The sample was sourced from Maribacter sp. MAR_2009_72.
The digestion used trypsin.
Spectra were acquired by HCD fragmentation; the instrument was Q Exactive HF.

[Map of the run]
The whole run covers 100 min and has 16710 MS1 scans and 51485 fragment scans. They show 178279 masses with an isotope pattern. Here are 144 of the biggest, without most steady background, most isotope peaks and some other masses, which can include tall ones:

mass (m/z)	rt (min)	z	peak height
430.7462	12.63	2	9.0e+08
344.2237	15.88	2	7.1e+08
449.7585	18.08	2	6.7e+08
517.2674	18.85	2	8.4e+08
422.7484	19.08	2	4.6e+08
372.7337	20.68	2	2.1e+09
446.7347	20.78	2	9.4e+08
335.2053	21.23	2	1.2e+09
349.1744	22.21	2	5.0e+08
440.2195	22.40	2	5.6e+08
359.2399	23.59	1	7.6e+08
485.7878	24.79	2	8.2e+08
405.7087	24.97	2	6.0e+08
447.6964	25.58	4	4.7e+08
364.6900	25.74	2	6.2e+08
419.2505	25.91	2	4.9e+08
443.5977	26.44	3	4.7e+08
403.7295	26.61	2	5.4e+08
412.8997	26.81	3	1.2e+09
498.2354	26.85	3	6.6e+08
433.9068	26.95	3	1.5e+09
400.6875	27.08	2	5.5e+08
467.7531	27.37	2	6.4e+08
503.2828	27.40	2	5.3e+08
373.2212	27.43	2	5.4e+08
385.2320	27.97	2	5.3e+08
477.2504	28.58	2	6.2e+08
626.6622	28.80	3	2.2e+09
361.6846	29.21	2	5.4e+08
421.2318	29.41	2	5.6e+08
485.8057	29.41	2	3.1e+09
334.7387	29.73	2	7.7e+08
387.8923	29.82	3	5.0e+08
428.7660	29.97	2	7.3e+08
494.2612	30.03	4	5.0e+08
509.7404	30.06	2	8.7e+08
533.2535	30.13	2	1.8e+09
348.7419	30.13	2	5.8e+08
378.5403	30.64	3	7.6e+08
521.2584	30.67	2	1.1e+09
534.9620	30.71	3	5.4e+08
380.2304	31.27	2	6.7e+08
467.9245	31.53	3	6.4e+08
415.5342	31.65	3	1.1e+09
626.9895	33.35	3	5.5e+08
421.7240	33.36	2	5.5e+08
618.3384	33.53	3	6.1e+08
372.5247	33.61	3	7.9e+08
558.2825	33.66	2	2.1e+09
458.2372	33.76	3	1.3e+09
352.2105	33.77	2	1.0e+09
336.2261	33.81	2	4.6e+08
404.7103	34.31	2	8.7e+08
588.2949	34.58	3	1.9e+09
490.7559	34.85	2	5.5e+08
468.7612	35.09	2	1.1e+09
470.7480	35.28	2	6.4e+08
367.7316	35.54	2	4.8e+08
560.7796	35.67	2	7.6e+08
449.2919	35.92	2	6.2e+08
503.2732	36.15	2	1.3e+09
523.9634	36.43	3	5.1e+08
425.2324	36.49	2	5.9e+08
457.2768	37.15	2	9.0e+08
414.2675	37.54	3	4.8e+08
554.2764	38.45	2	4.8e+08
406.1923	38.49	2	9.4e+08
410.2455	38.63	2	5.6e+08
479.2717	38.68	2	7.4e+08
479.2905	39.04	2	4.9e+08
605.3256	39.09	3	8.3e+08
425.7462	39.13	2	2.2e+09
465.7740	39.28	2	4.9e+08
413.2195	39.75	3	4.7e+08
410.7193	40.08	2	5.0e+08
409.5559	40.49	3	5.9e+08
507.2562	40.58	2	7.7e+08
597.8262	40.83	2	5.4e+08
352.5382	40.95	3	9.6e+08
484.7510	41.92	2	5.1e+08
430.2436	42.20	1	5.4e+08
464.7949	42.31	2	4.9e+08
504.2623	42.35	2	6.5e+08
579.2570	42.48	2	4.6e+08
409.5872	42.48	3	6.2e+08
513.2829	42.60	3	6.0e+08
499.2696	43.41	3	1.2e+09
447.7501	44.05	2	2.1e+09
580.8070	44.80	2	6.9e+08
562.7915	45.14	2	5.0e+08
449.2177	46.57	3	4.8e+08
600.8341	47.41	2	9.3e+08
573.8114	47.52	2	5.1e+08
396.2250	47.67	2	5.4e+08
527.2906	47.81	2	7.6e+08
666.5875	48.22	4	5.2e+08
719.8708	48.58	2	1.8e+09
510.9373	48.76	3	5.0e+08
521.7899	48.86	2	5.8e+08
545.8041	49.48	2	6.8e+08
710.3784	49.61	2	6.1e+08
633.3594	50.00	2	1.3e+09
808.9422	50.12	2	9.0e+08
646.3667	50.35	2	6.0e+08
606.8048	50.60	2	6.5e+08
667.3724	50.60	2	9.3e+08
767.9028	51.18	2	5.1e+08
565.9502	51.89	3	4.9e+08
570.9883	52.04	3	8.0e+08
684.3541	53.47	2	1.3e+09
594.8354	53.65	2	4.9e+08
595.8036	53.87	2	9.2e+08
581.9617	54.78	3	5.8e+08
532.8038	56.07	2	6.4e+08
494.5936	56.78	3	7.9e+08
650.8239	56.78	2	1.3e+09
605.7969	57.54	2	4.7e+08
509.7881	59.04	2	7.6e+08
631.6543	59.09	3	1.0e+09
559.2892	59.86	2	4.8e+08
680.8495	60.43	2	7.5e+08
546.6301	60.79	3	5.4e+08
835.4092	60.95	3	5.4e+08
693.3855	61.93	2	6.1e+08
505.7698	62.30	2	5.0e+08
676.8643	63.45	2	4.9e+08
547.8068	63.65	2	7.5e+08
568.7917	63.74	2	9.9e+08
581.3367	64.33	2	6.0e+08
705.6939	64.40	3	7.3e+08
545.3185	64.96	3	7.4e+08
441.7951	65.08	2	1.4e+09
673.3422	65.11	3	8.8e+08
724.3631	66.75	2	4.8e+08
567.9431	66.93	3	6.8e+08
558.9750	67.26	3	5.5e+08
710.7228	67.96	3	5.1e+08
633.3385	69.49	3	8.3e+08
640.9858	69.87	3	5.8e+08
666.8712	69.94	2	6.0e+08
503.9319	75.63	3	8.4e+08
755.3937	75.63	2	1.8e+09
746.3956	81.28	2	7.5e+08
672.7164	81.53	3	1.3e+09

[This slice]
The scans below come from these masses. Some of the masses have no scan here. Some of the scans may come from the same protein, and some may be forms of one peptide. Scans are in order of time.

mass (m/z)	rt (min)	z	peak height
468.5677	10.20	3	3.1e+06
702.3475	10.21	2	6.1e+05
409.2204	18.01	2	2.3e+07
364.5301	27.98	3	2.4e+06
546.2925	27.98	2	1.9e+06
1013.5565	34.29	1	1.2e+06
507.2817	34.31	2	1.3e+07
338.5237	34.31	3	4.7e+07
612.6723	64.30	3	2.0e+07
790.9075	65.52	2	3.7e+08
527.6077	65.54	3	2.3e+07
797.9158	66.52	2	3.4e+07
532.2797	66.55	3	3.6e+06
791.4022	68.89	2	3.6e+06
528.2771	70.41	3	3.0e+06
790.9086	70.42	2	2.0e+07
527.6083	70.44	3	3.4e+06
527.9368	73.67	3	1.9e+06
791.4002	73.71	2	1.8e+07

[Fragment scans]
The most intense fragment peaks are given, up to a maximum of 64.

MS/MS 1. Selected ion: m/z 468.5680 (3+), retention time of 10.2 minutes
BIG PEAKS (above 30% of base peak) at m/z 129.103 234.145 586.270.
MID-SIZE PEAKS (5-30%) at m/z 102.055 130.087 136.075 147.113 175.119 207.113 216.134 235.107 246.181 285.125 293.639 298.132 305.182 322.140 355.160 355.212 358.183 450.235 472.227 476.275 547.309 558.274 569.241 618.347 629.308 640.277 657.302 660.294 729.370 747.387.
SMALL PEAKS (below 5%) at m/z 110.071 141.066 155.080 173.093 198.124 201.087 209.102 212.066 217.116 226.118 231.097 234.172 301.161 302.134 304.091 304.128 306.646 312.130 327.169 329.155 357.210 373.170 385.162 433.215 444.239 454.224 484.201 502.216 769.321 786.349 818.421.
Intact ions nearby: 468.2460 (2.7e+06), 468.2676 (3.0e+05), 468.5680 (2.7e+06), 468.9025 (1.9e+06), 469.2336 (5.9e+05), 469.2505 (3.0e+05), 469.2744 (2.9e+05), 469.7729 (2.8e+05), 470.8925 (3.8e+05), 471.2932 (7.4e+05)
Peak identities: y1 +K at 147.113, y2 +V at 246.181, y4 +TE at 476.275, y5 +A at 547.309, y6 +A at 618.347, y7 +E at 747.387, y8 +A at 818.421, b3 +RSG at 301.161, b4 +G at 358.183, b5 +N at 472.227, b6 +N at 586.270, b6^2+ at 293.639, b7 +A at 657.302, b7^2+ at 329.155, b8 +E at 786.349, y1-H2O at 129.103, y1-NH3 at 130.087, y3-H2O at 357.210, b6-NH3 at 569.241, b6-NH3^2+ at 285.125, b7-NH3 at 640.277, b8-NH3 at 769.321, b8-NH3^2+ at 385.162, a6 at 558.274, a7 at 629.308, internal AT-H2O at 155.080, internal AT at 173.093, internal AE at 201.087, internal TE at 231.097, internal ATE at 302.134, internal EAAT at 373.170, E immonium at 102.055
Possible sequences:
1) RSGGNNAEAATEVK	very high

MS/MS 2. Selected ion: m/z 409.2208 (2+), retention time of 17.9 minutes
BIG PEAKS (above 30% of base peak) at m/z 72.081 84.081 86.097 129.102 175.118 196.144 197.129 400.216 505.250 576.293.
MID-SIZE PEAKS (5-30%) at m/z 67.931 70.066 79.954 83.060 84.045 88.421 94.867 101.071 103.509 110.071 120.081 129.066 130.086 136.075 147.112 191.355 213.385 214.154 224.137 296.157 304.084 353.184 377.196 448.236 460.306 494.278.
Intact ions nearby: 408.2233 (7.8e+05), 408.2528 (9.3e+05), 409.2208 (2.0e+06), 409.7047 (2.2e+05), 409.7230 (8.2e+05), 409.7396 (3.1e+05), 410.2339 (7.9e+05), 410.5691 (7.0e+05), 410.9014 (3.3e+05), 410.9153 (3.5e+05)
Peak identities: y1 +R at 175.118, y3 +MA at 377.196, y4 +A at 448.236, y5 +G at 505.250, y6 +A at 576.293, b2-H2O at 224.137, b3-NH3 at 296.157, b4-NH3 at 353.184, a1 at 101.071, a2 at 214.154, p-H2O^2+ at 400.216, internal AG at 129.066, Q-NH3 immonium at 84.045, L/I immonium at 86.097
Possible sequences:
1) QIAGAMAR	high
From: Phosphatidylserine decarboxylase proenzyme (psd, A0ABU7IX09, Maribacter cobaltidurans)

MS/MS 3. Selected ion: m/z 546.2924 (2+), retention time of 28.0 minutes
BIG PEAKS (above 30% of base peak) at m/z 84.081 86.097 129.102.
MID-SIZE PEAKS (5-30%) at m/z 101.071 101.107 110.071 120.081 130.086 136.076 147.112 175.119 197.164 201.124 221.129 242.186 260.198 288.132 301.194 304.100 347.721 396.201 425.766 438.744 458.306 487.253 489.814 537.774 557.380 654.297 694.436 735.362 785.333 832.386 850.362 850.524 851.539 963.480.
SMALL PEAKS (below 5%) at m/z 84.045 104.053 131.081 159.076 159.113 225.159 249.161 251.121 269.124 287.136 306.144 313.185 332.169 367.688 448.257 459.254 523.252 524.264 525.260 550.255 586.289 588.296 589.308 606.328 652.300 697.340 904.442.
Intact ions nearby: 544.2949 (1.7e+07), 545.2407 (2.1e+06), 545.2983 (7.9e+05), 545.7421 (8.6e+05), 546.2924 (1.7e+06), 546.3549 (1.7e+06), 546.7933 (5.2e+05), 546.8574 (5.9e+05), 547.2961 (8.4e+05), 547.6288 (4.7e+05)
Peak identities: y1 +K at 147.112, y2 +L at 260.198, y4 +GM at 448.257, y6 +AS at 606.328, y7 +E at 735.362, y9 +LD at 963.480, b2 +KL at 242.186, b8 at 832.386, y1-H2O at 129.102, y1-NH3 at 130.086, b2-NH3 at 225.159, a1 at 101.107, p-NH3^2+ at 537.774, E-H2O immonium at 84.045, K-NH3 immonium at 84.081, L/I immonium at 86.097, M immonium at 104.053
Possible sequences:
1) KLDEASGMLK	very high

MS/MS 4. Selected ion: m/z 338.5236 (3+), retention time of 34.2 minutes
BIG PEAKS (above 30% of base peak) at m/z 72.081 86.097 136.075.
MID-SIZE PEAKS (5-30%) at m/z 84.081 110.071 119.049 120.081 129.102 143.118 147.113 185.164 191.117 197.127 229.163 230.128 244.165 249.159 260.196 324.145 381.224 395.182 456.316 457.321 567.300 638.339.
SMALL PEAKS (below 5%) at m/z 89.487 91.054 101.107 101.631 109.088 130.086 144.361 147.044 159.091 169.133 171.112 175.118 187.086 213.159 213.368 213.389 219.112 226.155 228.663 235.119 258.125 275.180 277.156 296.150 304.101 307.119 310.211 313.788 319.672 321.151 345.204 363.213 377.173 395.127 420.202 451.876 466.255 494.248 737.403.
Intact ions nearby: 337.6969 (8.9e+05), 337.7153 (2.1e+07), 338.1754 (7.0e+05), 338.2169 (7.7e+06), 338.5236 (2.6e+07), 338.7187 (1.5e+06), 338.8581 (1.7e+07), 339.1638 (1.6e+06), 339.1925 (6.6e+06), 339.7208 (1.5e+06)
Peak identities: y1 +K at 147.113, y2 +P at 244.165, y3 +H at 381.224, y3^2+ at 191.117, y4 +W at 567.300, y5 +A at 638.339, y5^2+ at 319.672, y6 +V at 737.403, b2 +YL at 277.156, y1-H2O at 129.102, y1-NH3 at 130.086, y2-H2O at 226.155, y3-H2O at 363.213, a2 at 249.159, internal VA-CO at 143.118, internal VA at 171.112, internal LV-CO at 185.164, internal LV at 213.159, internal AW-CO at 230.128, internal HP at 235.119, internal AW at 258.125, internal WH-CO at 296.150, internal WH at 324.145, internal AWH at 395.182, internal VAWH at 494.248, V immonium at 72.081, K-NH3 immonium at 84.081, L/I immonium at 86.097, K immonium at 101.107, H immonium at 110.071, Y immonium at 136.075, W immonium at 159.091
Possible sequences:
1) YLVAWHPK	very high
From: Phosphatidylserine decarboxylase proenzyme (psd, A0ABU7IX09, Maribacter cobaltidurans)

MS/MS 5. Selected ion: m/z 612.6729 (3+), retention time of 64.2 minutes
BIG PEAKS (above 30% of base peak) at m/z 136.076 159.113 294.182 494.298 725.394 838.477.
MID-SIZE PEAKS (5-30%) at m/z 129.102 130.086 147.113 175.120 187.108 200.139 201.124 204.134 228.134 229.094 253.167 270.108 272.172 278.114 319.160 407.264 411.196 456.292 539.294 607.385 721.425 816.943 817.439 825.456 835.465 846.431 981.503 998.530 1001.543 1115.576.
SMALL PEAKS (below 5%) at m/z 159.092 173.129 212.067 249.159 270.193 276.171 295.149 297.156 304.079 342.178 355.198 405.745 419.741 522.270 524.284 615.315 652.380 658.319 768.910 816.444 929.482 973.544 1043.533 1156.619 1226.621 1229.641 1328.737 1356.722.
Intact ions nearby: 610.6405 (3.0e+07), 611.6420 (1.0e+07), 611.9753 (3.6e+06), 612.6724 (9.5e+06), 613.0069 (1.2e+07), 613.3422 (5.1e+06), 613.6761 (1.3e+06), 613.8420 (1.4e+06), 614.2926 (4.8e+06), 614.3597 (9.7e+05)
Peak identities: y1 +K at 147.113, y2 +F at 294.182, y3 +I at 407.264, y3^2+ at 204.134, y4 +S at 494.298, y5 +I at 607.385, y6 +N at 721.425, y7 +N at 835.465, y8 +Y at 998.530, y13^2+ at 768.910, y14^2+ +L at 825.456, b2 +SV at 187.108, b4 +LR at 456.292, b7 +PGD at 725.394, b8 +I at 838.477, b8^2+ at 419.741, b9 +Y at 1001.543, b10 +N at 1115.576, b11 +N at 1229.641, b11^2+ at 615.315, y1-H2O at 129.102, y1-NH3 at 130.086, y2-H2O at 276.171, y8-NH3 at 981.503, y14-H2O^2+ at 816.444, y14-NH3^2+ at 816.943, a2 at 159.113, a9 at 973.544, internal IS-CO at 173.129, internal NI-CO at 200.139, internal IS at 201.124, internal NI at 228.134, internal NN at 229.094, internal PGD at 270.108, internal LR at 270.193, internal YN at 278.114, internal NNI at 342.178, Y immonium at 136.076, y14-NH3^2+ isotope at 817.439
Possible sequences:
1) SVLRPGDIYNNISIFK	very high

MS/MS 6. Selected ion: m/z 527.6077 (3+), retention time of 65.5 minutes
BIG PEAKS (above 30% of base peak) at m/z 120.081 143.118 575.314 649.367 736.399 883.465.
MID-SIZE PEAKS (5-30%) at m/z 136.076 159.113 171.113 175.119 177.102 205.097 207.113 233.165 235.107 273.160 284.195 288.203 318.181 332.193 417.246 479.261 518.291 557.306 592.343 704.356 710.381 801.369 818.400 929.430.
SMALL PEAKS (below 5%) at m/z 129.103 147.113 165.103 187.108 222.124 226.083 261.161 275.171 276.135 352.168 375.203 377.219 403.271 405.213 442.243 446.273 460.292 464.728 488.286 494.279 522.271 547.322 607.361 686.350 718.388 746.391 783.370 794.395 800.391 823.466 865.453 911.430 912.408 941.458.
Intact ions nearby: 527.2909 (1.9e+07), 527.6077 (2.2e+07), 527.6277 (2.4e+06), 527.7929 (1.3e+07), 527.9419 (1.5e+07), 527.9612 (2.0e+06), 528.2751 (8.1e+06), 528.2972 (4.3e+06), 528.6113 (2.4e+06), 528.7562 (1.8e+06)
Peak identities: y1 +R at 175.119, y2 +L at 288.203, y3 +E at 417.246, y4 +T at 518.291, y5 +G at 575.314, y6 +E at 704.356, y7 +N at 818.400, b2 +LG at 171.113, b3 +I at 284.195, b5 +FG at 488.286, y5-H2O at 557.306, y6-H2O at 686.350, y7-H2O at 800.391, y7-NH3 at 801.369, y8-NH3 at 929.430, y8-H2O^2+ at 464.728, b7-NH3 at 746.391, a2 at 143.118, a5 at 460.292, internal FG-CO at 177.102, internal FG at 205.097, internal IF-CO at 233.165, internal IF at 261.161, internal FQ at 276.135, internal GIF at 318.181, internal FGF at 352.168, internal GIFG at 375.203, F immonium at 120.081
Possible sequences:
1) LGIFGFQNEGTELR	very high

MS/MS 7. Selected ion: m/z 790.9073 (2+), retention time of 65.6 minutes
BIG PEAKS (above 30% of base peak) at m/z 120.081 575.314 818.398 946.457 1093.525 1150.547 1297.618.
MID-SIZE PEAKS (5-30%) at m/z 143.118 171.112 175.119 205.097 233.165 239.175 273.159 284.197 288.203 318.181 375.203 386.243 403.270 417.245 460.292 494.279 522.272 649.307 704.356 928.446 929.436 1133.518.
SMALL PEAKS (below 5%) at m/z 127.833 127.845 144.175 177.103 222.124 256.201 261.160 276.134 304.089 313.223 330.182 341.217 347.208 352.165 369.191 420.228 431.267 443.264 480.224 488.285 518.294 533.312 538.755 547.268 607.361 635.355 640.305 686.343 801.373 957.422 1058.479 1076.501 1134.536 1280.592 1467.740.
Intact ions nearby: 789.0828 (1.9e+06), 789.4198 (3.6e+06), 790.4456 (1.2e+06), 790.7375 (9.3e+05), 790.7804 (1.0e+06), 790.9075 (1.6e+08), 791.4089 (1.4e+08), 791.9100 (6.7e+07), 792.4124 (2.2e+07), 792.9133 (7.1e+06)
The same neutral mass as scan 6, in a different charge state and at about the same time. The peaks in common include scan 6's b5, y1, y2, y3, y4, y5, y6 and y7.
Peak identities: y1 +R at 175.119, y2 +L at 288.203, y3 +E at 417.245, y4 +T at 518.294, y5 +G at 575.314, y6 +E at 704.356, y7 +N at 818.398, y8 +Q at 946.457, y9 +F at 1093.525, y9^2+ at 547.268, y10 +G at 1150.547, y11 +F at 1297.618, y11^2+ at 649.307, b2 +LG at 171.112, b3 +I at 284.197, b4 +F at 431.267, b5 +G at 488.285, b6 +F at 635.355, y6-H2O at 686.343, y7-NH3 at 801.373, y8-H2O at 928.446, y8-NH3 at 929.436, y9-NH3 at 1076.501, y9-NH3^2+ at 538.755, y10-NH3 at 1133.518, y11-NH3 at 1280.592, y11-H2O^2+ at 640.305, a2 at 143.118, a3 at 256.201, a4 at 403.270, a5 at 460.292, a6 at 607.361, internal FG-CO at 177.103, internal FG at 205.097, internal IF-CO at 233.165, internal IF at 261.160, internal FQ at 276.134, internal GIF at 318.181, internal FGF at 352.165, internal GIFG at 375.203, internal FGFQ at 480.224, F immonium at 120.081
Possible sequences:
1) LGIFGFQNEGTELR	very high

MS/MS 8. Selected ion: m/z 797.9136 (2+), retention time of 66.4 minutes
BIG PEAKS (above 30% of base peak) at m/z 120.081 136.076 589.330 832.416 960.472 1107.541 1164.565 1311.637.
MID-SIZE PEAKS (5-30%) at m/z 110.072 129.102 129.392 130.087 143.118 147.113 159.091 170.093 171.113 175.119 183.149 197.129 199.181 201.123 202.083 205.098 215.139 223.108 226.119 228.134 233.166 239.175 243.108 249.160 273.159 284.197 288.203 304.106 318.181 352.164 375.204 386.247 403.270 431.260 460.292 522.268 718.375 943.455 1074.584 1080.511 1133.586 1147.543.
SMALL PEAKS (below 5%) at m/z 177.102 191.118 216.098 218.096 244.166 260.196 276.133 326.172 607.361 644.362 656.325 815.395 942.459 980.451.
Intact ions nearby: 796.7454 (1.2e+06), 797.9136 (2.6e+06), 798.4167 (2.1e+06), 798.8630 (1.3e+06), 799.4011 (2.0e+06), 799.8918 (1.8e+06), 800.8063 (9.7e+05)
Relative to scan 6, this peptide measures about 14.01 Da heavier. Shared peaks include that scan's b2, b3, y1 and y2. Shifted by that mass: scan 6's y5 to 589.330, y6 to 718.375, y7 to 832.416.
Peak identities: y1 +R at 175.119, y2 +L at 288.203, y5 +GTE[Methyl] at 589.330, y6 +E at 718.375, y7 +N at 832.416, y8 +Q at 960.472, y9 +F at 1107.541, y11 +FG at 1311.637, y11^2+ at 656.325, b2 +LG at 171.113, b3 +I at 284.197, b4 +F at 431.260, b11 at 1164.565, y7-NH3 at 815.395, y8-H2O at 942.459, y8-NH3 at 943.455, b11-NH3 at 1147.543, a2 at 143.118, a4 at 403.270, internal FG-CO at 177.102, internal FG at 205.098, internal QN at 243.108, internal FQ at 276.133, internal GIF at 318.181, internal FGF at 352.164, internal GIFG at 375.204, F immonium at 120.081
Possible sequences:
1) LGIFGFQNEGTE[Methyl]LR	high

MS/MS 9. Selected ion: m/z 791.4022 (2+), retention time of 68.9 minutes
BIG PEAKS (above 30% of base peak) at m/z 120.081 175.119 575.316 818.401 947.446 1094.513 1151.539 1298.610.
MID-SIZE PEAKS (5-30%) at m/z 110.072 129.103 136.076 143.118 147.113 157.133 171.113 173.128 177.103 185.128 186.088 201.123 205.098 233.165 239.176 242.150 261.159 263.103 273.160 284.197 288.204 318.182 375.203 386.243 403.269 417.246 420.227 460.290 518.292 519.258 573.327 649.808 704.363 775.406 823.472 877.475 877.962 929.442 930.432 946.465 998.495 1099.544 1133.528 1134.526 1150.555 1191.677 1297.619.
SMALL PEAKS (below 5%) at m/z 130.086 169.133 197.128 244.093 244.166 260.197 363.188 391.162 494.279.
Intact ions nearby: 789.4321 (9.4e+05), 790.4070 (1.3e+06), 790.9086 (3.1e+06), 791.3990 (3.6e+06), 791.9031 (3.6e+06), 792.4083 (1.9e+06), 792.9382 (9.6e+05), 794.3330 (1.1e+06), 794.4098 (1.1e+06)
Relative to scan 6, the neutral mass is about 0.99 Da heavier. The peaks in common include scan 6's b3, y1, y2, y3, y4, y5, y6 and y7.
Peak identities: y1 +R at 175.119, y2 +L at 288.204, y3 +E at 417.246, y4 +T at 518.292, y5 +G at 575.316, y6 +E at 704.363, y7 +N at 818.401, y8 +Q[Deamidated] at 947.446, y9 +F at 1094.513, y10 +G at 1151.539, y11 +F at 1298.610, y11^2+ at 649.808, b2 +LG at 171.113, b3 +I at 284.197, y8-H2O at 929.442, y10-H2O at 1133.528, a2 at 143.118, internal FG-CO at 177.103, internal FG at 205.098, internal IF-CO at 233.165, internal Q[Deamidated]N at 244.093, internal IF at 261.159, internal GIF at 318.182, internal GIFG at 375.203, internal FQ[Deamidated]N at 391.162, F immonium at 120.081
Possible sequences:
1) LGIFGFQ[Deamidated]NEGTELR	high

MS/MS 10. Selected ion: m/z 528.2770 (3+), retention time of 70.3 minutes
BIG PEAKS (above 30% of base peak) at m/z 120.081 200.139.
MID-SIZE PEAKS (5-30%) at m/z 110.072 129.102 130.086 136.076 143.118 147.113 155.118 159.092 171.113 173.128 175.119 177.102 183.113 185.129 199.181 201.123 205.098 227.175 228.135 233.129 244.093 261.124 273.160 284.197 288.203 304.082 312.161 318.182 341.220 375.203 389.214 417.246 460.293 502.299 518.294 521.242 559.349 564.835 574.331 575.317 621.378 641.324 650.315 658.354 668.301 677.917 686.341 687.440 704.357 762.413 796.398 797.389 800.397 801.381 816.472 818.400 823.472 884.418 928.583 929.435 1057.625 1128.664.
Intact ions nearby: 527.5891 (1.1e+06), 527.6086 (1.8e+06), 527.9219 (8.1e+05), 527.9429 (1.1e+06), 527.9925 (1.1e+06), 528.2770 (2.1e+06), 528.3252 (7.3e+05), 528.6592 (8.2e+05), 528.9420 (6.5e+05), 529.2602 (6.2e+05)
Peak identities: y1 +R at 175.119, y2 +L at 288.203, y3 +E at 417.246, y4 +T at 518.294, y5 +G at 575.317, y6 +E at 704.357, y7 +N at 818.400, b2 +LG at 171.113, b3 +I at 284.197, y6-H2O at 686.341, y7-H2O at 800.397, y7-NH3 at 801.381, y8-NH3 at 929.435, a2 at 143.118, internal GIF at 318.182, internal GIFG at 375.203, F immonium at 120.081
Possible sequences:
1) LGIFGFQNEGTELR isolated at M+2	very high

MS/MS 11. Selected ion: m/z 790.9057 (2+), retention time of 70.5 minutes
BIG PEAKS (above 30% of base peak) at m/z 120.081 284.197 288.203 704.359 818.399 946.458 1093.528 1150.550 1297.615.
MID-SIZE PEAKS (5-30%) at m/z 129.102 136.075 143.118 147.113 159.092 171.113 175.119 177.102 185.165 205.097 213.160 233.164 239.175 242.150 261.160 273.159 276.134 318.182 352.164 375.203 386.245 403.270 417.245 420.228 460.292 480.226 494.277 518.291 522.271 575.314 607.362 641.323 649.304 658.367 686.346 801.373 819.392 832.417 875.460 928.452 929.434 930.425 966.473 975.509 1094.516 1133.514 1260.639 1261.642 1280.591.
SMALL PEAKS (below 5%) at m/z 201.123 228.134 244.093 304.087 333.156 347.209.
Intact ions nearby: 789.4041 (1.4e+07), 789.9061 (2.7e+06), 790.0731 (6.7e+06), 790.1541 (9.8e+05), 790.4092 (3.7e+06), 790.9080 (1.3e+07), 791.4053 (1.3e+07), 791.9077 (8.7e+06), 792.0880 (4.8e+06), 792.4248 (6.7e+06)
The same precursor as scan 7, but 5 min later. Recurring here: that scan's y4, y5, y6, y7, y8, y9, y10 and y11.
Peak identities: y1 +R at 175.119, y2 +L at 288.203, y3 +E at 417.245, y4 +T at 518.291, y5 +G at 575.314, y6 +E at 704.359, y7 +N at 818.399, y8 +Q at 946.458, y9 +F at 1093.528, y10 +G at 1150.550, y11 +F at 1297.615, b2 +LG at 171.113, b3 +I at 284.197, y6-H2O at 686.346, y7-NH3 at 801.373, y8-H2O at 928.452, y8-NH3 at 929.434, y10-NH3 at 1133.514, y11-NH3 at 1280.591, a2 at 143.118, internal FG-CO at 177.102, internal FG at 205.097, internal IF-CO at 233.164, internal NE at 244.093, internal IF at 261.160, internal FQ at 276.134, internal GIF at 318.182, internal GFQ at 333.156, internal FGF at 352.164, internal GIFG at 375.203, internal FGFQ at 480.226, F immonium at 120.081
Possible sequences:
1) LGIFGFQNEGTELR	very high

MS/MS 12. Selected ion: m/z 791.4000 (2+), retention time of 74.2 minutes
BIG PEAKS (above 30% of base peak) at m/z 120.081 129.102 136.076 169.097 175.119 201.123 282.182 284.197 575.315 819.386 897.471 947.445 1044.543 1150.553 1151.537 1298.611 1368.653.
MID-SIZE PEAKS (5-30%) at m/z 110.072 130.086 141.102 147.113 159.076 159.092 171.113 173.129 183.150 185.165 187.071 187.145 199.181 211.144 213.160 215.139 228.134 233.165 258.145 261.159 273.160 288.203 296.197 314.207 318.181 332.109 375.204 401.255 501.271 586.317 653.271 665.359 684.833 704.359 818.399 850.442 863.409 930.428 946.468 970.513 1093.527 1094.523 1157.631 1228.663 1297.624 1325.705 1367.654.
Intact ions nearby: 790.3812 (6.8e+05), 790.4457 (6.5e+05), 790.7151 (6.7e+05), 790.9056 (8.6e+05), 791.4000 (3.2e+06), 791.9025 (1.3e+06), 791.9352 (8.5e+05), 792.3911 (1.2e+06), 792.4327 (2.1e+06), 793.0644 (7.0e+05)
Same precursor as scan 9, but 5 min later. A modification may sit on another residue here, which would move the fragments between the two sites. The peaks in common include that scan's y1, y2, y5, y6, y8, y9, y10 and y11.
Peak identities: y1 +R at 175.119, y2 +L at 288.203, y5 +GTE at 575.315, y6 +E at 704.359, y7 +N[Deamidated] at 819.386, y8 +Q at 947.445, y9 +F at 1094.523, y10 +G at 1151.537, y11 +F at 1298.611, b2 +LG at 171.113, b3 +I at 284.197, y4-NH3 at 501.271, internal GIF at 318.181, internal GIFG at 375.204, F immonium at 120.081
Possible sequences:
1) LGIFGFQN[Deamidated]EGTELR	high
2) LGIFGFQ[Deamidated]NEGTELR	very low

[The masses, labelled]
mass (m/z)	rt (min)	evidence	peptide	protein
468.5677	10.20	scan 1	RSGGNNAEAATEVK	-
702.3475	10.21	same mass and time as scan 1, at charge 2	RSGGNNAEAATEVK	-
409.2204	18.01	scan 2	QIAGAMAR	psd
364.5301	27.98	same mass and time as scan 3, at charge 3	KLDEASGMLK	-
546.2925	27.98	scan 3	KLDEASGMLK	-
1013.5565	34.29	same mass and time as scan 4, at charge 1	YLVAWHPK	psd
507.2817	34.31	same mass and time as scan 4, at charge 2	YLVAWHPK	psd
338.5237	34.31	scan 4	YLVAWHPK	psd
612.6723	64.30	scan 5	SVLRPGDIYNNISIFK	-
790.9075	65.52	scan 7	LGIFGFQNEGTELR	-
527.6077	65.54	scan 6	LGIFGFQNEGTELR	-
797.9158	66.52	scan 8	LGIFGFQNEGTE[Methyl]LR	-
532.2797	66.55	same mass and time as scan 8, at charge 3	LGIFGFQNEGTE[Methyl]LR	-
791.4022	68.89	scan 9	LGIFGFQ[Deamidated]NEGTELR	-
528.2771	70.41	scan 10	LGIFGFQNEGTELR isolated at M+2	-
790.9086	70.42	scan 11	LGIFGFQNEGTELR	-
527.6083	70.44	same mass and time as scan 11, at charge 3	LGIFGFQNEGTELR	-
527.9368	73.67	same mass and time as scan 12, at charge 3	LGIFGFQN[Deamidated]EGTELR (site uncertain)	-
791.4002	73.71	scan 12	LGIFGFQN[Deamidated]EGTELR (site uncertain)	-

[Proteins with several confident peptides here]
- Scans 2 and 4: 2 peptides of Phosphatidylserine decarboxylase proenzyme (psd, A0ABU7IX09, Maribacter cobaltidurans). These scans cover residues 123-130 and 154-161 of its 227 residues.